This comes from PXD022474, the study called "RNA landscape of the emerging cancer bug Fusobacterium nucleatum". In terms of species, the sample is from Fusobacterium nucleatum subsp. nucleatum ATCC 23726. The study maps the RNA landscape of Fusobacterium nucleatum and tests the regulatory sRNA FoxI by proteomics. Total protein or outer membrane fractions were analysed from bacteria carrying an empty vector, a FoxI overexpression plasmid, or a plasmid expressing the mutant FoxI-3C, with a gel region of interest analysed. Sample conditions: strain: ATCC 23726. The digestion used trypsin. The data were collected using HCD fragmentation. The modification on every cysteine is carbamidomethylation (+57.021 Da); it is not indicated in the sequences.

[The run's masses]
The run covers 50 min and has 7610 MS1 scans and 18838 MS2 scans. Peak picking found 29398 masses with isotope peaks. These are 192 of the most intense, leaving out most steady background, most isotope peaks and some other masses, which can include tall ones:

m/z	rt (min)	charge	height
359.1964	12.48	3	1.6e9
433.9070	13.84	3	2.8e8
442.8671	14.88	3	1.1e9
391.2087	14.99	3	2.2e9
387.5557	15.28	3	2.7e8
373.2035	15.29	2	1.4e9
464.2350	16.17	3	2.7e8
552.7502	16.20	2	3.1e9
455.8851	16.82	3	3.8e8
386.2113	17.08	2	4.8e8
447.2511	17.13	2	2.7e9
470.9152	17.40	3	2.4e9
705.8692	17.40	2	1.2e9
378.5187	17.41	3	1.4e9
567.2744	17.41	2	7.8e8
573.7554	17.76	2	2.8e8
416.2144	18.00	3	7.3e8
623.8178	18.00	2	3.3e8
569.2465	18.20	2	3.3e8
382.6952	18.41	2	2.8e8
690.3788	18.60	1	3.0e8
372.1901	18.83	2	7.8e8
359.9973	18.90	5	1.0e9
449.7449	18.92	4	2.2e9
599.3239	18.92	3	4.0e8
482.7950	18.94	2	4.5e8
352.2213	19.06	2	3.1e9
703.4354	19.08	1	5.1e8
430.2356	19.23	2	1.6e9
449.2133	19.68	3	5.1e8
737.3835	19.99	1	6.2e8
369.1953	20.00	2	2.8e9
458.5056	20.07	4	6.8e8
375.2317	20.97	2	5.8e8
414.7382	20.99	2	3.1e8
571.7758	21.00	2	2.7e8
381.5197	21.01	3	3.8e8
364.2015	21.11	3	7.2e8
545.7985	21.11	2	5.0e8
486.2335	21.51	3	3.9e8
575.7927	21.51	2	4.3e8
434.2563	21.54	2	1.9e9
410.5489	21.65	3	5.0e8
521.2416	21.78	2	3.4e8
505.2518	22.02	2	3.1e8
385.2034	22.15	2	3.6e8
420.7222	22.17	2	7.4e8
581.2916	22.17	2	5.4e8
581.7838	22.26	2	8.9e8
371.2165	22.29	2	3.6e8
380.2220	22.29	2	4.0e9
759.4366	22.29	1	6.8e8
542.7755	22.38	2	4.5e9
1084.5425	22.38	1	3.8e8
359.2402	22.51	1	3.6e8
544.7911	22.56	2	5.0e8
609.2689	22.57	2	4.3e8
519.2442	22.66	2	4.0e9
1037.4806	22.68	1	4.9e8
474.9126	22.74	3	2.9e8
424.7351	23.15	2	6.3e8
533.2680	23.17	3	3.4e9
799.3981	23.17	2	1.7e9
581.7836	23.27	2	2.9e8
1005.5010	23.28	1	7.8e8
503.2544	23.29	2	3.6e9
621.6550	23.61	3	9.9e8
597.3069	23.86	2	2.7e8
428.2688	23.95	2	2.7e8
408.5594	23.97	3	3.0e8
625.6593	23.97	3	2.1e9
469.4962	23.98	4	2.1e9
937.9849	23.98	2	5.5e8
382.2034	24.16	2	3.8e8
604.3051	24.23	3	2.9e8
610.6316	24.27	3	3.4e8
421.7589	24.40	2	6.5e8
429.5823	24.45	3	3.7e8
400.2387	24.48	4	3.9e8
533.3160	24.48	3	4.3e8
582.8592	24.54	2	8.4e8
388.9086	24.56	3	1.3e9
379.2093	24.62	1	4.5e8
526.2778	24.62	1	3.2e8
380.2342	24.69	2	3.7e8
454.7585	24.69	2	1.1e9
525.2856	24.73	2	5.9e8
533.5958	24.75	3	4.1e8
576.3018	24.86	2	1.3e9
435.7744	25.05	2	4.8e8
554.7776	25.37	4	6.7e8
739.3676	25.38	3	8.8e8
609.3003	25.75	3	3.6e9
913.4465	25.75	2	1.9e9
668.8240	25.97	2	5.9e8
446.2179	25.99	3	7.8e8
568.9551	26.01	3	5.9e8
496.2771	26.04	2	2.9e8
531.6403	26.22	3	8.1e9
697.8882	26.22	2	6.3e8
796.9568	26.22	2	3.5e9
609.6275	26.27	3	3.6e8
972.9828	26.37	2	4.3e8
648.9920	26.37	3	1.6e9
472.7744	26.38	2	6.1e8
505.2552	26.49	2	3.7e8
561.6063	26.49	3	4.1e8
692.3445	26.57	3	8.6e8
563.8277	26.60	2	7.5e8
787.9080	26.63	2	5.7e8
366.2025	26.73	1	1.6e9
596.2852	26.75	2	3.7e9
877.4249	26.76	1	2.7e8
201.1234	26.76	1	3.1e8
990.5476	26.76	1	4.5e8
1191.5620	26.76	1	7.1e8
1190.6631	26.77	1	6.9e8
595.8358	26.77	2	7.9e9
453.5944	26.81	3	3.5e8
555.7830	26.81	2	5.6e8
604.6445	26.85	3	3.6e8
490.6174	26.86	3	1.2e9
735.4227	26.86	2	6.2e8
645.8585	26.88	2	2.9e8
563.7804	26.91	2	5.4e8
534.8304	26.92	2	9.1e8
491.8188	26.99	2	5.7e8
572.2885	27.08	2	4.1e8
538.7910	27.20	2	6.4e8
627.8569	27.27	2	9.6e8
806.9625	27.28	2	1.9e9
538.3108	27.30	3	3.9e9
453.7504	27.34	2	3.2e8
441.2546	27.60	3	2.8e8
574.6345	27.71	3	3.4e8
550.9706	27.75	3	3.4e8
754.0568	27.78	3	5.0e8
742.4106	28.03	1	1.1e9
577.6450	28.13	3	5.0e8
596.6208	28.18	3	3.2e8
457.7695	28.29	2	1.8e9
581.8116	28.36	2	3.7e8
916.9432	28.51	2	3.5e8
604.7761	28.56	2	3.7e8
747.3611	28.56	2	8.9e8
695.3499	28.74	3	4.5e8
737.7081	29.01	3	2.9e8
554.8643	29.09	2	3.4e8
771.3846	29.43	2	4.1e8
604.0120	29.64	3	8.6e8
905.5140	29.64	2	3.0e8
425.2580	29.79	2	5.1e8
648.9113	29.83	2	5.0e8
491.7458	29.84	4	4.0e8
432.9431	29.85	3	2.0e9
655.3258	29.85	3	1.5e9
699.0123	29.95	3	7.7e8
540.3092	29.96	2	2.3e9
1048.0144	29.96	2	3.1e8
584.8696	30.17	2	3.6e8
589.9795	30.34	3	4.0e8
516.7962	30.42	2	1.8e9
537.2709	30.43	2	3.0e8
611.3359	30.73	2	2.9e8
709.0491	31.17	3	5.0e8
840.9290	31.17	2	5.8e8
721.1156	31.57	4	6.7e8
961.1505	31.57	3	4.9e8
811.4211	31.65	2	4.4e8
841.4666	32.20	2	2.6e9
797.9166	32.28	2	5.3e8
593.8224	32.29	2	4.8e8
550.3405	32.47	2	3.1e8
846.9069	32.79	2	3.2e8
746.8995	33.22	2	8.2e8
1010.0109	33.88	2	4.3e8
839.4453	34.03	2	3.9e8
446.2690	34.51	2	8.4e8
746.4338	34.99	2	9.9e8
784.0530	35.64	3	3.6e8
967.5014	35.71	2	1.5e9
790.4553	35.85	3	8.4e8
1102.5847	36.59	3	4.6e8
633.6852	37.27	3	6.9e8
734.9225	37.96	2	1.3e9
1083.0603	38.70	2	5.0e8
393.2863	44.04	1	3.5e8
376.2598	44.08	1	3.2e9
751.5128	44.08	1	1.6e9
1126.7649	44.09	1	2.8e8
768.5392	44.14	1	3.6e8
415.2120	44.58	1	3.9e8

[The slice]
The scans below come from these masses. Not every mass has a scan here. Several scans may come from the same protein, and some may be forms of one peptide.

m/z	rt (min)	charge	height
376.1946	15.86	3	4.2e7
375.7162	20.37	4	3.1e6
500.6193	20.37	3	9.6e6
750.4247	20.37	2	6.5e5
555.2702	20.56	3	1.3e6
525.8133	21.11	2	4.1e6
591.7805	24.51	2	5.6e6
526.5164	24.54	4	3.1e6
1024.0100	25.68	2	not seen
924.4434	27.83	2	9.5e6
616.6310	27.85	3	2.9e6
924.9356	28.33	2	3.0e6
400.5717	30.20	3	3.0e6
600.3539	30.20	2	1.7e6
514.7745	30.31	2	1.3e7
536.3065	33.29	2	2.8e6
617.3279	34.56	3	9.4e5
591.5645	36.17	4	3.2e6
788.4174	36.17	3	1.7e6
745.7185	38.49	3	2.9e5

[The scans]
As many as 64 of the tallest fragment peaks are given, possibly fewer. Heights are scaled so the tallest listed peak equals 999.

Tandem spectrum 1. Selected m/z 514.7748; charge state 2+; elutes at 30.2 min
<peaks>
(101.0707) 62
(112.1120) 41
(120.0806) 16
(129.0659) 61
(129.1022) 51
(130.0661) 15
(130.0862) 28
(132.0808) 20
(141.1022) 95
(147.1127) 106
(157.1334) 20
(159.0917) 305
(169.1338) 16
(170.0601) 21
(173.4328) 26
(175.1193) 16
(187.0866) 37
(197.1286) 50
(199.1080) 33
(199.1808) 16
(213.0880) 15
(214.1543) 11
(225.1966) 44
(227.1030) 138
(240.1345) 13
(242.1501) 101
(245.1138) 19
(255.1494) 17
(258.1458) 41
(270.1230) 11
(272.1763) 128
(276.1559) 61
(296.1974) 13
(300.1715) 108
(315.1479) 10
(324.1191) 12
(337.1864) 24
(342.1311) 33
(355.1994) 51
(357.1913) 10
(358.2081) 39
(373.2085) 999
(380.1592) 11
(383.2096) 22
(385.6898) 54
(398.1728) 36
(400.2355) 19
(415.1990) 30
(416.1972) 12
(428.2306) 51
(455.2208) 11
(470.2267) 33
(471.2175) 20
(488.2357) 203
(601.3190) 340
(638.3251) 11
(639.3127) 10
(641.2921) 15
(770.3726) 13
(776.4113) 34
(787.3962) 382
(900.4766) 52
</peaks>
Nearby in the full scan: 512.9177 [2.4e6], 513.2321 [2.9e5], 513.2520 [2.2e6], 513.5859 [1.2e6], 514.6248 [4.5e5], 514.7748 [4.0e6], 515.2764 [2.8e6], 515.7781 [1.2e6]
Fragment ions: 147.1127: y1 +K | 276.1559: y2 +E | 373.2085: y3 +P | 488.2357: y4 +D | 601.3190: y5 +L | 787.3962: y6 +W | 900.4766: y7 +L | 129.0659: b2 +GA | 242.1501: b3 +L | 428.2306: b4 +W | 129.1022: y1-H2O | 130.0862: y1-NH3 | 258.1458: y2-H2O | 355.1994: y3-H2O | 470.2267: y4-H2O | 770.3726: y6-NH3 | 385.6898: y6-NH3(2+) | 638.3251: b6-H2O | 101.0707: a2 | 214.1543: a3 | 400.2355: a4 | 199.1080: int PE-CO | 213.0880: int DP | 227.1030: int PE | 272.1763: int LW-CO | 300.1715: int LW | 324.1191: int DPE-H2O | 342.1311: int DPE | 415.1990: int WLD | 159.0917: immonium W
Rank 1: GALWLDPEK (prob. 99%)
Protein: Tyrosine--tRNA ligase (tyrS, Q8RH57)

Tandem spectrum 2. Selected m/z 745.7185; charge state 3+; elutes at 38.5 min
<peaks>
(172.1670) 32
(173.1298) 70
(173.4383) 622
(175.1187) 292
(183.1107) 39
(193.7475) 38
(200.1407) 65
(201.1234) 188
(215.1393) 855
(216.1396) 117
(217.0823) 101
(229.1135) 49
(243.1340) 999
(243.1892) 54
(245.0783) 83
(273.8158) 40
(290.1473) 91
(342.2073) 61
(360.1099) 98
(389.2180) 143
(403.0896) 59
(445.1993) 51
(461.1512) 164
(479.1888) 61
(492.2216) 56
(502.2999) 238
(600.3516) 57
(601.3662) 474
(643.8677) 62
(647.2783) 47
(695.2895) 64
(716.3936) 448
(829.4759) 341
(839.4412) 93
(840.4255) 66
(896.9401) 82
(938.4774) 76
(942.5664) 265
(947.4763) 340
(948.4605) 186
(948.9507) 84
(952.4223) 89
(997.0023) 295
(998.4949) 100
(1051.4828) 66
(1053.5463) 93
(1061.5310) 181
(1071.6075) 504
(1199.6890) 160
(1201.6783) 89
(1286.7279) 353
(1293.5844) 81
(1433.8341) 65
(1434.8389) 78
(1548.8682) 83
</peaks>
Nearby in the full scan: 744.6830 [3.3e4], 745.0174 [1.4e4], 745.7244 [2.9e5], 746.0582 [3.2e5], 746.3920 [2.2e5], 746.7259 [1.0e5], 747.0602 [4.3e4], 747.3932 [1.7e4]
Fragment ions: 175.1187: y1 +R | 290.1473: y2 +D | 389.2180: y3 +V | 502.2999: y4 +L | 601.3662: y5 +V | 716.3936: y6 +D | 829.4759: y7 +L | 942.5664: y8 +L | 1071.6075: y9 +E | 1199.6890: y10 +K | 600.3516: y10(2+) | 1286.7279: y11 +S | 643.8677: y11(2+) | 839.4412: y14(2+) +EDF | 896.9401: y15(2+) +D | 947.4763: y16(2+) +T | 997.0023: y17(2+) +V | 1061.5310: y18(2+) +E | 243.1340: b2 +IE | 342.2073: b3 +V | 1293.5844: b11 | 938.4774: y16-H2O(2+) | 215.1393: a2 | 173.1298: int VT-CO | 183.1107: int VT-H2O | 201.1234: int VT | 217.0823: int TD | 245.0783: int DE | 461.1512: int TDED
Rank 1: IEVTDEDFSKELLDVLVDR (prob. 99%)
Protein: Tyrosine--tRNA ligase (tyrS, Q8RH57)

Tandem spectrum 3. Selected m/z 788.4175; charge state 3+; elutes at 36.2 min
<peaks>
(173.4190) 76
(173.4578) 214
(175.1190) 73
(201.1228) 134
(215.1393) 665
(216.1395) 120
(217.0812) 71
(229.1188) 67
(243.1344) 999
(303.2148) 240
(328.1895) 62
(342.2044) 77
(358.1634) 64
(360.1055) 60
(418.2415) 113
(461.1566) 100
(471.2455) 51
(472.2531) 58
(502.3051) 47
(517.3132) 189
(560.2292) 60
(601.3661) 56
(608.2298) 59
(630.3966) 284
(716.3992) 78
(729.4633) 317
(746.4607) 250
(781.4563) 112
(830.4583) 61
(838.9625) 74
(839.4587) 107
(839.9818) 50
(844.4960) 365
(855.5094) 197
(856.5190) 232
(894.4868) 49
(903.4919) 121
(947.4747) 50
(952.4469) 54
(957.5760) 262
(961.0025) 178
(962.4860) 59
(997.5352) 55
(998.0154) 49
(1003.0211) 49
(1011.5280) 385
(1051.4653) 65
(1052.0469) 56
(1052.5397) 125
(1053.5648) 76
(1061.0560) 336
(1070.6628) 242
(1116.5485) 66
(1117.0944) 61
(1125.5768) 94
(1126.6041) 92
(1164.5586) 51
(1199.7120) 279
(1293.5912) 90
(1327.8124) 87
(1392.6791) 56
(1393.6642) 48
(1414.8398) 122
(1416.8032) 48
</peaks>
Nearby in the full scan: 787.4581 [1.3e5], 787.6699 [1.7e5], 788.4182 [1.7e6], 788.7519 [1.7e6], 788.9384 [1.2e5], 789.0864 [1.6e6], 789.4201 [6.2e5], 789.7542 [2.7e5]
Compared with scan 2, this peptide measures about 128.10 Da heavier. The peaks in common include that scan's b2, b3 and b11. Shifted by that mass: that scan's y1 to 303.2148 (y2 here), y2 to 418.2415 (y3 here), y3 to 517.3132 (y4 here), y4 to 630.3966 (y5 here), y5 to 729.4633 (y6 here).
Fragment ions: 303.2148: y2 +RK | 418.2415: y3 +D | 517.3132: y4 +V | 630.3966: y5 +L | 729.4633: y6 +V | 844.4960: y7 +D | 957.5760: y8 +L | 1070.6628: y9 +L | 1199.7120: y10 +E | 1327.8124: y11 +K | 1414.8398: y12 +S | 781.4563: y13(2+) +F | 838.9625: y14(2+) +D | 903.4919: y15(2+) +E | 961.0025: y16(2+) +D | 1011.5280: y17(2+) +T | 1061.0560: y18(2+) +V | 1125.5768: y19(2+) +E | 243.1344: b2 +IE | 342.2044: b3 +V | 1164.5586: b10 | 1293.5912: b11 +E | 830.4583: y14-NH3(2+) | 894.4868: y15-H2O(2+) | 1003.0211: y17-NH3(2+) | 1052.0469: y18-H2O(2+) | 1052.5397: y18-NH3(2+) | 215.1393: a2 | 201.1228: int VT | 217.0812: int TD | 229.1188: int EV | 328.1895: int LDV | 360.1055: int DED | 461.1566: int TDED | 471.2455: int ELLD | 839.4587: y14(2+) M+1
Rank 1: IEVTDEDFSKELLDVLVDRK (prob. 99%)
Protein: Tyrosine--tRNA ligase (tyrS, Q8RH57)

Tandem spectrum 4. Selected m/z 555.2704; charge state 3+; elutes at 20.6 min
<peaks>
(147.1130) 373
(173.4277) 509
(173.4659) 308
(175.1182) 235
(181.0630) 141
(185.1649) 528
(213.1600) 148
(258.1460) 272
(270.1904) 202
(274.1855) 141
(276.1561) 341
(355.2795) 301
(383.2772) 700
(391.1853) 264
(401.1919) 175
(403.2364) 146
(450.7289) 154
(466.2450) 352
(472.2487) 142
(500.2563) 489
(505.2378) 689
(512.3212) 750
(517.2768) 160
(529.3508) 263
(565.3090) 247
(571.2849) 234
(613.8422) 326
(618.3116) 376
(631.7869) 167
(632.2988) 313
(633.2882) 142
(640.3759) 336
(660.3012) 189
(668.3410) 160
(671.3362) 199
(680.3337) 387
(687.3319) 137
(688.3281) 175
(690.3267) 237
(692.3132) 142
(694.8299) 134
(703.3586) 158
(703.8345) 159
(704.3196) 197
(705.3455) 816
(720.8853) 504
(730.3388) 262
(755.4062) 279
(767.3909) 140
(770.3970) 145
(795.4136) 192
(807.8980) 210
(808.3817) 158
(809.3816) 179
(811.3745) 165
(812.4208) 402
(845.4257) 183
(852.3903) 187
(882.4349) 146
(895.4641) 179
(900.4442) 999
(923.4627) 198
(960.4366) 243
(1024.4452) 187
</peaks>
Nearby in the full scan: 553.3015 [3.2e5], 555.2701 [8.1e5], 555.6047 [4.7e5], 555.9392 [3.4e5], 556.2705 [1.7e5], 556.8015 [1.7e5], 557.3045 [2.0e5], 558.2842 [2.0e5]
Fragment ions: 147.1130: y1 +K | 276.1561: y2 +E | 391.1853: y3 +D | 618.3116: y5 +LN | 705.3455: y6 +S | 852.3903: y7 +M[+15.9949] | 270.1904: b2 +RL | 383.2772: b3 +I | 512.3212: b4 +E | 640.3759: b5 +Q | 755.4062: b6 +N[+0.9840] | 812.4208: b7 +G | 694.8299: b12(2+) | 258.1460: y2-H2O | 687.3319: y6-H2O | 960.4366: y9-CH4SO | 795.4136: b7-NH3 | 895.4641: b8-CH4SO | 571.2849: b10-H2O(2+) | 355.2795: a3
Rank 1: RLIEQN[+0.9840]GM[+15.9949]SLNDEK (prob. 99%)
Protein: Tyrosine--tRNA ligase (tyrS, Q8RH57)

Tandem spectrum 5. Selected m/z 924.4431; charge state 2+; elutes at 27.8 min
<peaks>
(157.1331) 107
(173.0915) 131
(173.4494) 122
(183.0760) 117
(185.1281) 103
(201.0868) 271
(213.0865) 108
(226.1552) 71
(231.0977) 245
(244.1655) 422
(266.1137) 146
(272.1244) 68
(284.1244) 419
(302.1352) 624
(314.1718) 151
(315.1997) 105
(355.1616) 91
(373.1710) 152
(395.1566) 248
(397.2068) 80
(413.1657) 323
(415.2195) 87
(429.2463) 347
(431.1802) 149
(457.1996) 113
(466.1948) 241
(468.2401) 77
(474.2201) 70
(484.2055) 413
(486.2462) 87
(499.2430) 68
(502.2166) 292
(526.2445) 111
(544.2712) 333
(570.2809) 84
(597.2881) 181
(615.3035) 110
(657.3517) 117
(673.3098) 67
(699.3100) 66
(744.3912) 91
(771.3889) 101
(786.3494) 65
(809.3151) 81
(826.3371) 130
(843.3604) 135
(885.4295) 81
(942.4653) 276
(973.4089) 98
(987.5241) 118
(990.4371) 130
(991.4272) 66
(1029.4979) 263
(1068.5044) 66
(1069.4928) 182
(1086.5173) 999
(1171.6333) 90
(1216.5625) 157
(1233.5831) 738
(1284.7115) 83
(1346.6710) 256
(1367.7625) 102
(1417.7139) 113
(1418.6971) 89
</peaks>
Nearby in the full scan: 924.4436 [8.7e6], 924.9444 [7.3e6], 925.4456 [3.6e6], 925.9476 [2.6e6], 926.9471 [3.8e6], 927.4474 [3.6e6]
Fragment ions: 244.1655: y2 +PK | 315.1997: y3 +A | 429.2463: y4 +N | 544.2712: y5 +D | 657.3517: y6 +L | 771.3889: y7 +N | 885.4295: y8 +N | 942.4653: y9 +G | 1029.4979: y10 +S | 1086.5173: y11 +G | 1233.5831: y12 +F | 1346.6710: y13 +L | 1417.7139: y14 +A | 201.0868: b2 +EA | 302.1352: b3 +T | 431.1802: b4 +E | 502.2166: b5 +A | 615.3035: b6 +L | 226.1552: y2-H2O | 1068.5044: y11-H2O | 1069.4928: y11-NH3 | 1216.5625: y12-NH3 | 183.0760: b2-H2O | 284.1244: b3-H2O | 413.1657: b4-H2O | 484.2055: b5-H2O | 597.2881: b6-H2O | 173.0915: a2 | 474.2201: a5 | 157.1331: int AL-CO | 185.1281: int AL | 213.0865: int TE-H2O | 231.0977: int TE | 314.1718: int EAL | 373.1710: int ATEA | 415.2195: int TEAL
Rank 1: EATEALFGSGNNLDNAPK (prob. 99%)
Protein: Tyrosine--tRNA ligase (tyrS, Q8RH57)

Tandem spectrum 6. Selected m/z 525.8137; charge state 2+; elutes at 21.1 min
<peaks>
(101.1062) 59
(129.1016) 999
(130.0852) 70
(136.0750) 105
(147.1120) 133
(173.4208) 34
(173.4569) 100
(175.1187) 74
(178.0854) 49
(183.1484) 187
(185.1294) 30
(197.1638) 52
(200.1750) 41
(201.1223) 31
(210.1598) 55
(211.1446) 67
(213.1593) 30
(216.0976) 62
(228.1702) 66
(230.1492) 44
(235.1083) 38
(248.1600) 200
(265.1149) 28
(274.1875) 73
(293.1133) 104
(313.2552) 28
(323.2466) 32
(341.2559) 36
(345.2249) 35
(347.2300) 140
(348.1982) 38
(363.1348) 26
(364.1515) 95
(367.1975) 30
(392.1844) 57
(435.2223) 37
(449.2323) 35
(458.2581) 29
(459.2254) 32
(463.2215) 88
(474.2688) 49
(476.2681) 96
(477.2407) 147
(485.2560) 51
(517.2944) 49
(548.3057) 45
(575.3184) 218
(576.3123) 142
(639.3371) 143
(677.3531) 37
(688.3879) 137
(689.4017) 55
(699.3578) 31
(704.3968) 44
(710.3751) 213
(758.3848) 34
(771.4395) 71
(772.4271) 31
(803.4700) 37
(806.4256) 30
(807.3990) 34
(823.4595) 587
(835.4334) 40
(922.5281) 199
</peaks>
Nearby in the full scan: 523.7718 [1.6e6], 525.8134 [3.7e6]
Fragment ions: 147.1120: y1 +K | 248.1600: y2 +T | 347.2300: y3 +V | 476.2681: y4 +E | 639.3371: y5 +Y | 710.3751: y6 +A | 823.4595: y7 +L | 922.5281: y8 +V | 228.1702: b2 +KV | 341.2559: b3 +L | 704.3968: b6 +AYE | 803.4700: b7 +V | 129.1016: y1-H2O | 130.0852: y1-NH3 | 230.1492: y2-H2O | 458.2581: y4-H2O | 806.4256: y7-NH3 | 210.1598: b2-H2O | 211.1446: b2-NH3 | 323.2466: b3-H2O | 101.1062: a1 | 200.1750: a2 | 185.1294: int LA | 201.1223: int VT | 213.1593: int VL | 235.1083: int AY | 293.1133: int YE | 364.1515: int AYE | 392.1844: int YEV | 463.2215: int AYEV | 136.0750: immonium Y
Rank 1: KVLAYEVTK (prob. 99%)
Protein: Tyrosine--tRNA ligase (tyrS, Q8RH57)

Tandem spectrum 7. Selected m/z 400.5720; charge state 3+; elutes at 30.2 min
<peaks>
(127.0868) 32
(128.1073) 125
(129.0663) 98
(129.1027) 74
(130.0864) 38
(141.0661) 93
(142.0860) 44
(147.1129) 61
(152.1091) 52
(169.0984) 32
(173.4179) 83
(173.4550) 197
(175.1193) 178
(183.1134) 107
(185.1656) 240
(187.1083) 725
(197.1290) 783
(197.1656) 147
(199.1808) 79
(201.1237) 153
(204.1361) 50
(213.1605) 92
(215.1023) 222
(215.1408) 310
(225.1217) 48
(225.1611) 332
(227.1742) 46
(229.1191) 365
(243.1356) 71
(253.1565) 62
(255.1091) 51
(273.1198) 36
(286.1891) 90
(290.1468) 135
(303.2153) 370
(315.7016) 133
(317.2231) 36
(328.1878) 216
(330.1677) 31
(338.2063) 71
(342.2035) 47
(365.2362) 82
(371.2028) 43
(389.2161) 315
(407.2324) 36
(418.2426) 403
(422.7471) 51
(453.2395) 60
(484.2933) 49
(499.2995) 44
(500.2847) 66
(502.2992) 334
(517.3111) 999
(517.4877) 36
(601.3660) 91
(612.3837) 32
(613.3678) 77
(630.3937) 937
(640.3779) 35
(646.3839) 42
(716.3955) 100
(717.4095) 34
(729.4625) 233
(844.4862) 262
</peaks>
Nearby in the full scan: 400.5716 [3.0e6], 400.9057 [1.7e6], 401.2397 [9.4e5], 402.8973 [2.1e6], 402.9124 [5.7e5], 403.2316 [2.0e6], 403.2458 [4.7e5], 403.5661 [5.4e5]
Compared with scan 3, the neutral mass is about 1163.54 Da lighter. The peaks in common include that scan's y2, y3, y4, y5, y6 and y7.
Fragment ions: 147.1129: y1 +K | 303.2153: y2 +R | 152.1091: y2(2+) | 418.2426: y3 +D | 517.3111: y4 +V | 630.3937: y5 +L | 315.7016: y5(2+) | 729.4625: y6 +V | 365.2362: y6(2+) | 844.4862: y7 +D | 422.7471: y7(2+) | 243.1356: b2 +EL | 129.1027: y1-H2O | 130.0864: y1-NH3 | 286.1891: y2-NH3 | 499.2995: y4-H2O | 500.2847: y4-NH3 | 612.3837: y5-H2O | 613.3678: y5-NH3 | 225.1217: b2-H2O | 338.2063: b3-H2O | 453.2395: b4-H2O | 215.1408: a2 | 185.1656: int VL-CO | 187.1083: int DV-CO | 199.1808: int LL-CO | 201.1237: int LD-CO | 213.1605: int VL | 215.1023: int DV | 227.1742: int LL | 229.1191: int LD | 328.1878: int LDV | 342.2035: int LLD | 371.2028: int VDR
Rank 1: ELLDVLVDRK (prob. 99%)
Protein: Tyrosine--tRNA ligase (tyrS, Q8RH57)

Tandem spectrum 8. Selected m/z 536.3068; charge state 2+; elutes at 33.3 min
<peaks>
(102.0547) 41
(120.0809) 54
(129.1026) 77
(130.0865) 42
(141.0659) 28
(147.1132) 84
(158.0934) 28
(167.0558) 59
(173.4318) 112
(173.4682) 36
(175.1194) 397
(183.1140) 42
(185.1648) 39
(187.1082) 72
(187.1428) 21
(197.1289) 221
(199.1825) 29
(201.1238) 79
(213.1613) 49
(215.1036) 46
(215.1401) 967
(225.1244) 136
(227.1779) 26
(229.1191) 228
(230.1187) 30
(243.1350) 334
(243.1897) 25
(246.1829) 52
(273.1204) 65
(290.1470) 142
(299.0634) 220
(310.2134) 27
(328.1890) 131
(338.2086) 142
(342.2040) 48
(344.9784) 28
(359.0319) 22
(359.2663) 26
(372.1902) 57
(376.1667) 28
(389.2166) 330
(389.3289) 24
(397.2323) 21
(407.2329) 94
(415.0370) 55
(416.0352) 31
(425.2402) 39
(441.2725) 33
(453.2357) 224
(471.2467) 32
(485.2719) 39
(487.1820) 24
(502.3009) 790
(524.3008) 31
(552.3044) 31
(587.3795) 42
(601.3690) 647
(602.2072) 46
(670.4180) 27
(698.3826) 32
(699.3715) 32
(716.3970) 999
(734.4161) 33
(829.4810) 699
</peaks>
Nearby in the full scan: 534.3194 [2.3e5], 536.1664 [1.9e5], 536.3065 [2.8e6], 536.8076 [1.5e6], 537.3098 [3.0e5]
Against scan 7, the neutral mass is about 128.10 Da lighter. The peaks in common include that scan's b2. Moved by the same mass: scan 7's y2 to 175.1194 (y1 here), y3 to 290.1470 (y2 here), y4 to 389.2166 (y3 here), y5 to 502.3009 (y4 here), y6 to 601.3690 (y5 here).
Fragment ions: 175.1194: y1 +R | 290.1470: y2 +D | 389.2166: y3 +V | 502.3009: y4 +L | 601.3690: y5 +V | 716.3970: y6 +D | 829.4810: y7 +L | 243.1350: b2 +EL | 471.2467: b4 +LD | 158.0934: y1-NH3 | 273.1204: y2-NH3 | 372.1902: y3-NH3 | 485.2719: y4-NH3 | 698.3826: y6-H2O | 699.3715: y6-NH3 | 225.1244: b2-H2O | 338.2086: b3-H2O | 453.2357: b4-H2O | 552.3044: b5-H2O | 102.0547: a1 | 215.1401: a2 | 185.1648: int VL-CO | 187.1082: int DV-CO | 199.1825: int LL-CO | 201.1238: int LD-CO | 213.1613: int VL | 215.1036: int DV | 227.1779: int LL | 229.1191: int LD | 328.1890: int LDV | 342.2040: int LLD | 441.2725: int LLDV
Rank 1: ELLDVLVDR (prob. 99%)
Protein: Tyrosine--tRNA ligase (tyrS, Q8RH57)

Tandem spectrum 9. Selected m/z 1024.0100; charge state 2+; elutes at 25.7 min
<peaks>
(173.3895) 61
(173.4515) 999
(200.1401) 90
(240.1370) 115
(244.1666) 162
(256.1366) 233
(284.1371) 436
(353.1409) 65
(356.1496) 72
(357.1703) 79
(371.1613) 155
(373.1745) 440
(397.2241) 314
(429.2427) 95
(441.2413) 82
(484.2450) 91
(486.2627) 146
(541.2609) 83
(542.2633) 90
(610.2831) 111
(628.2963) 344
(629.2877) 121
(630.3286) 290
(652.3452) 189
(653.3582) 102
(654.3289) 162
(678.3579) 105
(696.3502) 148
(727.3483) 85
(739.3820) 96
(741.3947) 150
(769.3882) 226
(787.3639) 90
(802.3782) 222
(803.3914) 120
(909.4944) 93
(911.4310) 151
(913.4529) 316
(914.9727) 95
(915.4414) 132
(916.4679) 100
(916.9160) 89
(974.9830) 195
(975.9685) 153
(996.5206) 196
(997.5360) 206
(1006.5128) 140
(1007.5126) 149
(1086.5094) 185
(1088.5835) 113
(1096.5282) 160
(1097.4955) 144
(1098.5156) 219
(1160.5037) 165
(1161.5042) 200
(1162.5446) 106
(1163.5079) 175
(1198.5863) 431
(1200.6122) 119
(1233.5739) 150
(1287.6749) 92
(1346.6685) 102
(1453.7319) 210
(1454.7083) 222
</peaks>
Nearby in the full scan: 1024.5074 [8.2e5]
Compared with scan 5, this peptide measures about 199.13 Da heavier. Recurring here: that scan's y2, y4, y11, y12 and y13.
Fragment ions: 244.1666: y2 +PK | 429.2427: y4 +NA | 1086.5094: y11 | 1233.5739: y12 +F | 1346.6685: y13 +L | 200.1401: b2 +AK | 915.4414: y18-H2O(2+) | 484.2450: b5-NH3
Rank 1: AKEATEALFGSGNNLDNAPK (prob. 75%)
Protein: Tyrosine--tRNA ligase (tyrS, Q8RH57), if the peptide is right

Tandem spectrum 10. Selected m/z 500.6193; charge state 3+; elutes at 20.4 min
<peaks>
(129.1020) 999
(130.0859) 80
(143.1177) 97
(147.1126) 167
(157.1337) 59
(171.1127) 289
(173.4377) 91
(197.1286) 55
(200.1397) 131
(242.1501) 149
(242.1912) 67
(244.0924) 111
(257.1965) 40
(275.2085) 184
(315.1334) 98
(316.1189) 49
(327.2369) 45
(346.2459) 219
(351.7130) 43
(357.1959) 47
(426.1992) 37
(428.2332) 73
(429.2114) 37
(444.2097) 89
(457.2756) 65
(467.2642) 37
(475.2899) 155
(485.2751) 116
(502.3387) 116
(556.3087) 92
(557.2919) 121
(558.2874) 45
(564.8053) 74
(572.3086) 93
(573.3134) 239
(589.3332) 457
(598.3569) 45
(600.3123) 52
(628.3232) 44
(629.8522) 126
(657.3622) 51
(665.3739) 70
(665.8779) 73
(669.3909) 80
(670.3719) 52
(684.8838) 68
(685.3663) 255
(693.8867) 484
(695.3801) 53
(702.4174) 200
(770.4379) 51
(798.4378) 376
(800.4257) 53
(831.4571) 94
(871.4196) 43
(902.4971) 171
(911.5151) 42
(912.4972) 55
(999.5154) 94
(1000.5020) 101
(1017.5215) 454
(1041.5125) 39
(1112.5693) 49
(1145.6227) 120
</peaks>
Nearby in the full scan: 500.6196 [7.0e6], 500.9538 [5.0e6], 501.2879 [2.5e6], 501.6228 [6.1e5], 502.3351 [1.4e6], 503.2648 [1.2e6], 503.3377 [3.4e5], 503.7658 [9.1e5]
Fragment ions: 147.1126: y1 +K | 275.2085: y2 +K | 346.2459: y3 +A | 475.2899: y4 +E | 589.3332: y5 +N | 702.4174: y6 +I | 351.7130: y6(2+) | 831.4571: y7 +E | 902.4971: y8 +A | 1017.5215: y9 +D | 1145.6227: y10 +K | 573.3134: y10(2+) | 629.8522: y11(2+) +L | 665.3739: y12(2+) +A | 693.8867: y13(2+) +G | 171.1127: b2 +LG | 242.1501: b3 +A | 598.3569: b6 +LKD | 669.3909: b7 +A | 798.4378: b8 +E | 911.5151: b9 +I | 129.1020: y1-H2O | 130.0859: y1-NH3 | 257.1965: y2-H2O | 457.2756: y4-H2O | 572.3086: y5-NH3 | 999.5154: y9-H2O | 1000.5020: y9-NH3 | 564.8053: y10-NH3(2+) | 684.8838: y13-H2O(2+) | 685.3663: y13-NH3(2+) | 143.1177: a2 | 770.4379: a8 | 200.1397: int AK | 244.0924: int NE | 315.1334: int NEA | 444.2097: int KDAE | 665.8779: y12(2+) M+1
Rank 1: LGALKDAEINEAKK (prob. 99%)
Protein: Tyrosine--tRNA ligase (tyrS, Q8RH57)

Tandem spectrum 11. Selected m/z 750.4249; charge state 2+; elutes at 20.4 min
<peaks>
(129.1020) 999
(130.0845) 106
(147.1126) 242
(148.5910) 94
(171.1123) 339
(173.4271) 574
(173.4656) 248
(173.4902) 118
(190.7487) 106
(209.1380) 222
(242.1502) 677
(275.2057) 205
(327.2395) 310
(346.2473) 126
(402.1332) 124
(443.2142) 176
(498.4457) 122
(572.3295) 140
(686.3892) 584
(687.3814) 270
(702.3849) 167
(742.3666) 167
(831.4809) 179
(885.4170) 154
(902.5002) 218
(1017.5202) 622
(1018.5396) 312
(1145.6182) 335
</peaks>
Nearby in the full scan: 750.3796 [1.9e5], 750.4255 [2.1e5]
The same neutral mass as scan 10, at another charge and at about the same time. The peaks in common include scan 10's b2, b3, y1, y2, y3, y8, y9 and y10.
Fragment ions: 147.1126: y1 +K | 275.2057: y2 +K | 346.2473: y3 +A | 902.5002: y8 | 1017.5202: y9 +D | 1145.6182: y10 +K | 171.1123: b2 +LG | 242.1502: b3 +A | 129.1020: y1-H2O | 130.0845: y1-NH3
Rank 1: LGALKDAEINEAKK (prob. 99%)
Protein: Tyrosine--tRNA ligase (tyrS, Q8RH57)

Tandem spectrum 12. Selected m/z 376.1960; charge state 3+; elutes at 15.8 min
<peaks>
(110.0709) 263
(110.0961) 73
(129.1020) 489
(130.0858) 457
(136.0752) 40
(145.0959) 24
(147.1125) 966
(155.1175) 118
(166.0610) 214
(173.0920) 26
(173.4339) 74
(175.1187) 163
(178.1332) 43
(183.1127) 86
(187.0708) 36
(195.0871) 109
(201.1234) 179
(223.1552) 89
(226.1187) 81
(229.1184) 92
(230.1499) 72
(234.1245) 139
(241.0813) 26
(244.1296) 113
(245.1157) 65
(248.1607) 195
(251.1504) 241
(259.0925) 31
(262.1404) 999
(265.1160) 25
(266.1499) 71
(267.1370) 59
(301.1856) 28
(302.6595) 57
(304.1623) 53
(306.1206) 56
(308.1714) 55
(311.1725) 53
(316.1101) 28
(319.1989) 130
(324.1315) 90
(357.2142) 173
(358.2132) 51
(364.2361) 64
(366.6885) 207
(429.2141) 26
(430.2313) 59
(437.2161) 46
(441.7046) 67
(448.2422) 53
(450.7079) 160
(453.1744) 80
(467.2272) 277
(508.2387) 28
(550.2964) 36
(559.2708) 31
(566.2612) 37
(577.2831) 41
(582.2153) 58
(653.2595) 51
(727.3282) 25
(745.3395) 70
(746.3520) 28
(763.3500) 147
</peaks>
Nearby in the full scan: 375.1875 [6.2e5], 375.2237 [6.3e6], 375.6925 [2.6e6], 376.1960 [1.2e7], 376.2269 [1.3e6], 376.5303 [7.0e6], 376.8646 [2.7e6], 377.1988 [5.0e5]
Fragment ions: 147.1125: y1 +K | 248.1607: y2 +T | 319.1989: y3 +A | 448.2422: y4 +E | 577.2831: y5 +E | 763.3500: y7 +GE | 450.7079: y8(2+) +H | 364.2361: b3 +IIH | 550.2964: b5 +GE | 129.1020: y1-H2O | 130.0858: y1-NH3 | 230.1499: y2-H2O | 301.1856: y3-H2O | 430.2313: y4-H2O | 559.2708: y5-H2O | 745.3395: y7-H2O | 441.7046: y8-H2O(2+) | 306.1206: int HGE-H2O | 308.1714: int IHG | 324.1315: int HGE | 437.2161: int IHGE | 453.1744: int HGEE | 110.0709: immonium H
Rank 1: IIHGEEEATK (prob. 99%)
Protein: Tyrosine--tRNA ligase (tyrS, Q8RH57)

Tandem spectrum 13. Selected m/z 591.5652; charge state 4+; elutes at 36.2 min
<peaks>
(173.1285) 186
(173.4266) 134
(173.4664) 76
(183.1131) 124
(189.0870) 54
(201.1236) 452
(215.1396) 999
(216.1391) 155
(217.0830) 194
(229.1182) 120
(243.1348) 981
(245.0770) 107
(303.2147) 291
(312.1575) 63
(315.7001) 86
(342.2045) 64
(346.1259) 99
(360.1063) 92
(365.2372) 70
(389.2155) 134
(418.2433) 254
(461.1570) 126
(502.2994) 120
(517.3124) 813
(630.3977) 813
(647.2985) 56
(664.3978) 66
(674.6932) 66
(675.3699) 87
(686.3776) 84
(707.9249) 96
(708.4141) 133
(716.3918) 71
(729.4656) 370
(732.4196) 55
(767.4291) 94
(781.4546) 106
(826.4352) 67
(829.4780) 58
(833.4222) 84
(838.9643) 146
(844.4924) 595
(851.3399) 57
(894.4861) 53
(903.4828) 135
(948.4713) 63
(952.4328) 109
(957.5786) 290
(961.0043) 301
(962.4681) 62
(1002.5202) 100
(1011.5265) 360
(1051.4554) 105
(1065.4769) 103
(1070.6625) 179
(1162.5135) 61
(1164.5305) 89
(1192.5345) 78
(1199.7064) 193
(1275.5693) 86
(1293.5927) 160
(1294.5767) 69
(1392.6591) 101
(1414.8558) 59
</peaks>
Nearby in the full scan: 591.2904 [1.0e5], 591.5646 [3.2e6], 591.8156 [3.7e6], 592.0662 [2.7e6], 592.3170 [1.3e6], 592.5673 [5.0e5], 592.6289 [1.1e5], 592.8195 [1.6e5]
The same neutral mass as scan 3, at another charge and at about the same time. The peaks in common include that scan's y8, y9, y10, y13(2+), y14(2+), y15(2+), y16(2+) and y17(2+).
Fragment ions: 303.2147: y2 +RK | 418.2433: y3 +D | 517.3124: y4 +V | 630.3977: y5 +L | 315.7001: y5(2+) | 729.4656: y6 +V | 365.2372: y6(2+) | 844.4924: y7 +D | 957.5786: y8 +L | 1070.6625: y9 +L | 1199.7064: y10 +E | 664.3978: y11(2+) +K | 707.9249: y12(2+) +S | 781.4546: y13(2+) +F | 838.9643: y14(2+) +D | 903.4828: y15(2+) +E | 961.0043: y16(2+) +D | 1011.5265: y17(2+) +T | 674.6932: y17(3+) | 243.1348: b2 +IE | 342.2045: b3 +V | 1293.5927: b11 | 647.2985: b11(2+) | 894.4861: y15-H2O(2+) | 1002.5202: y17-H2O(2+) | 1275.5693: b11-H2O | 215.1396: a2 | 173.1285: int VT-CO | 183.1131: int VT-H2O | 189.0870: int TD-CO | 201.1236: int VT | 217.0830: int TD | 229.1182: int EV | 245.0770: int DE | 346.1259: int TDE | 360.1063: int DED | 461.1570: int TDED
Rank 1: IEVTDEDFSKELLDVLVDRK (prob. 99%)
Protein: Tyrosine--tRNA ligase (tyrS, Q8RH57)

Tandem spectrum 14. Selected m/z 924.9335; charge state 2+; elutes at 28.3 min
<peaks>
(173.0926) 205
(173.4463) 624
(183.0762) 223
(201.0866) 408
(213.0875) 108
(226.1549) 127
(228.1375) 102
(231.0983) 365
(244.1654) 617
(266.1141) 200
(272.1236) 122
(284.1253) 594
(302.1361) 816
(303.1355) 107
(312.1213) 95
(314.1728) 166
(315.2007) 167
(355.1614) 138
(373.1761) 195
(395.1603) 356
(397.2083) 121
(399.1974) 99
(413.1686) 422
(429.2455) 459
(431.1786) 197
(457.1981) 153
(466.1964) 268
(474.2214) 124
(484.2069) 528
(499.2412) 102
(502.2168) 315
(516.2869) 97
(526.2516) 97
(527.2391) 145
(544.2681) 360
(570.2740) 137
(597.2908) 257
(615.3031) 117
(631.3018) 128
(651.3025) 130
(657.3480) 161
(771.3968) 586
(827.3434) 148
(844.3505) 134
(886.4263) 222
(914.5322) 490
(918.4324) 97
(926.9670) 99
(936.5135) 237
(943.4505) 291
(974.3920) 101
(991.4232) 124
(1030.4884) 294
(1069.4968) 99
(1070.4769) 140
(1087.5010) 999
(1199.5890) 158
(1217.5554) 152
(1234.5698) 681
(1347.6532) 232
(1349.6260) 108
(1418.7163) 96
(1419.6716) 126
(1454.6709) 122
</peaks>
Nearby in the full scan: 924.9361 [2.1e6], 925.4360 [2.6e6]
Compared with scan 5, this peptide measures about 0.98 Da heavier. Shared peaks include that scan's b5, b6, y2, y3, y4, y5, y6 and y7. Moved by the same mass: scan 5's y8 to 886.4263, y9 to 943.4505, y10 to 1030.4884, y11 to 1087.5010, y12 to 1234.5698.
Fragment ions: 244.1654: y2 +PK | 315.2007: y3 +A | 429.2455: y4 +N | 544.2681: y5 +D | 657.3480: y6 +L | 771.3968: y7 +N | 886.4263: y8 +N[+0.9840] | 943.4505: y9 +G | 1030.4884: y10 +S | 1087.5010: y11 +G | 1234.5698: y12 +F | 1347.6532: y13 +L | 1418.7163: y14 +A | 201.0866: b2 +EA | 302.1361: b3 +T | 431.1786: b4 +E | 502.2168: b5 +A | 615.3031: b6 +L | 226.1549: y2-H2O | 526.2516: y5-H2O | 527.2391: y5-NH3 | 1069.4968: y11-H2O | 1070.4769: y11-NH3 | 1217.5554: y12-NH3 | 183.0762: b2-H2O | 284.1253: b3-H2O | 413.1686: b4-H2O | 484.2069: b5-H2O | 597.2908: b6-H2O | 173.0926: a2 | 474.2214: a5 | 213.0875: int TE-H2O | 231.0983: int TE | 314.1728: int EAL
Rank 1: EATEALFGSGN[+0.9840]NLDNAPK (prob. 95%) or EATEALFGSGNN[+0.9840]LDNAPK (prob. 5%)
Protein: Tyrosine--tRNA ligase (tyrS, Q8RH57)

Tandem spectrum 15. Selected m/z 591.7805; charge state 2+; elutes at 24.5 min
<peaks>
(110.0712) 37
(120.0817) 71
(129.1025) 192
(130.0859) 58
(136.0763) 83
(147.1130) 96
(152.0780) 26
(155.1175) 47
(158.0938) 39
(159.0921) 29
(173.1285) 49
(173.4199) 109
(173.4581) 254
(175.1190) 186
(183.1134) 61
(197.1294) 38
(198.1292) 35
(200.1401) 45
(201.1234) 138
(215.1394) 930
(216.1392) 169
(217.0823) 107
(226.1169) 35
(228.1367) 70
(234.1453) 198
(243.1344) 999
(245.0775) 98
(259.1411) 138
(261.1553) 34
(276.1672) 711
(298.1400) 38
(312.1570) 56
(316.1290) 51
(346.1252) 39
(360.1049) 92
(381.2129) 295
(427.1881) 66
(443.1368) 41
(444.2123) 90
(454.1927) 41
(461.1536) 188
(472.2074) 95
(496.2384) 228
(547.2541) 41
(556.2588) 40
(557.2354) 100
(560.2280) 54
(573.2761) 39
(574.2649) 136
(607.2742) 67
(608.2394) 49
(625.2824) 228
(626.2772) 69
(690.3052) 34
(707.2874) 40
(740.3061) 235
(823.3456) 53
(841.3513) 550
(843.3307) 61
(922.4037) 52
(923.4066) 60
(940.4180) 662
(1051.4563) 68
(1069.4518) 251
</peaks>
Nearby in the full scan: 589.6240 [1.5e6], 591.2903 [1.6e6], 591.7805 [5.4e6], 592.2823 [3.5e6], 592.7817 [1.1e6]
Fragment ions: 147.1130: y1 +K | 234.1453: y2 +S | 381.2129: y3 +F | 496.2384: y4 +D | 625.2824: y5 +E | 740.3061: y6 +D | 841.3513: y7 +T | 940.4180: y8 +V | 1069.4518: y9 +E | 243.1344: b2 +IE | 129.1025: y1-H2O | 130.0859: y1-NH3 | 607.2742: y5-H2O | 823.3456: y7-H2O | 922.4037: y8-H2O | 923.4066: y8-NH3 | 1051.4563: y9-H2O | 215.1394: a2 | 173.1285: int VT-CO | 183.1134: int VT-H2O | 201.1234: int VT | 217.0823: int TD | 245.0775: int DE | 346.1252: int TDE | 360.1049: int DED | 461.1536: int TDED | 120.0817: immonium F
Rank 1: IEVTDEDFSK (prob. 99%)
Protein: Tyrosine--tRNA ligase (tyrS, Q8RH57)

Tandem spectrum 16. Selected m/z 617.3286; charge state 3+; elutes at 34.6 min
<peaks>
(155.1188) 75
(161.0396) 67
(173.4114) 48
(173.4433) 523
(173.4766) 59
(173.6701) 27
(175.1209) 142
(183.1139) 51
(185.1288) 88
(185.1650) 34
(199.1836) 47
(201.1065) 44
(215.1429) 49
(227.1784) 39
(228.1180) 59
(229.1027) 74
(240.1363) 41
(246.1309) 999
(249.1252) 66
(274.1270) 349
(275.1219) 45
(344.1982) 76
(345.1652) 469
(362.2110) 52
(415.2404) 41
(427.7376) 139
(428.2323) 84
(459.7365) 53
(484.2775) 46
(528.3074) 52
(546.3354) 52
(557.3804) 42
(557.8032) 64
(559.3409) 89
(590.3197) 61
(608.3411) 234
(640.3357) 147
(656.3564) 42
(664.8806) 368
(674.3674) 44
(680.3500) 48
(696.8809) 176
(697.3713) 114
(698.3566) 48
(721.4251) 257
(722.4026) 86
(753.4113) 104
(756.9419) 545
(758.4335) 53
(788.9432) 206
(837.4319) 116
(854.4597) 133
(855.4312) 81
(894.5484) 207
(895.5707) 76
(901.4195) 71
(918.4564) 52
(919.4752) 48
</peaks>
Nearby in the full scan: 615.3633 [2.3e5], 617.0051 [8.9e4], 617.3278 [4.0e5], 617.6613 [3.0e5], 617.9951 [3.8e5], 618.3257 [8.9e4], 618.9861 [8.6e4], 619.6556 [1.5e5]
Fragment ions: 175.1209: y1 +R | 559.3409: y4 +EVR | 674.3674: y5 +D | 918.4564: y7 +PM[+15.9949] | 459.7365: y7(2+) | 640.3357: y10(2+) +TFL | 696.8809: y11(2+) +L | 788.9432: y13(2+) +AL | 274.1270: b2 +CL | 345.1652: b3 +A | 656.3564: y5-H2O | 854.4597: y7-CH4SO | 427.7376: y7-CH4SO(2+) | 608.3411: y10-CH4SO(2+) | 664.8806: y11-CH4SO(2+) | 756.9419: y13-CH4SO(2+) | 246.1309: a2 | 362.2110: int LTF
Rank 1: CLALLTFLPM[+15.9949]DEVRR (prob. 99%)
Protein: Tyrosine--tRNA ligase (tyrS, Q8RH57)

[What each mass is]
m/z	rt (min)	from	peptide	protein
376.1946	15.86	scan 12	IIHGEEEATK	tyrS
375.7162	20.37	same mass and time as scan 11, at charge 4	LGALKDAEINEAKK	tyrS
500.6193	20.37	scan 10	LGALKDAEINEAKK	tyrS
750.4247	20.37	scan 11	LGALKDAEINEAKK	tyrS
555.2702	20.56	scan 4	RLIEQN[+0.9840]GM[+15.9949]SLNDEK	tyrS
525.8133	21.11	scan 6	KVLAYEVTK	tyrS
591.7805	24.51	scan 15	IEVTDEDFSK	tyrS
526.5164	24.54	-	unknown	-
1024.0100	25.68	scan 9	AKEATEALFGSGNNLDNAPK (uncertain)	tyrS, if the peptide is right
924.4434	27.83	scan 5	EATEALFGSGNNLDNAPK	tyrS
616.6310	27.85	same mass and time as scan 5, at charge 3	EATEALFGSGNNLDNAPK	tyrS
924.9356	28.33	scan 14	EATEALFGSGN[+0.9840]NLDNAPK (site uncertain)	tyrS
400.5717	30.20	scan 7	ELLDVLVDRK	tyrS
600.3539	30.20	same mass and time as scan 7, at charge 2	ELLDVLVDRK	tyrS
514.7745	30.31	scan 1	GALWLDPEK	tyrS
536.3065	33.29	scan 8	ELLDVLVDR	tyrS
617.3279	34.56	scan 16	CLALLTFLPM[+15.9949]DEVRR	tyrS
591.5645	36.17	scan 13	IEVTDEDFSKELLDVLVDRK	tyrS
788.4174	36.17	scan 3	IEVTDEDFSKELLDVLVDRK	tyrS
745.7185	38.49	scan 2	IEVTDEDFSKELLDVLVDR	tyrS

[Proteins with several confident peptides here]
- Scans 1, 2, 3, 4, 5, 6, 7, 8, 10, 11, 12, 13, 14, 15 and 16: 12 peptides of Tyrosine--tRNA ligase (tyrS, Q8RH57). These scans cover residues 239-247, 268-314, 317-354 and 364-377 of its 406 residues. Scan 9 may belong here too.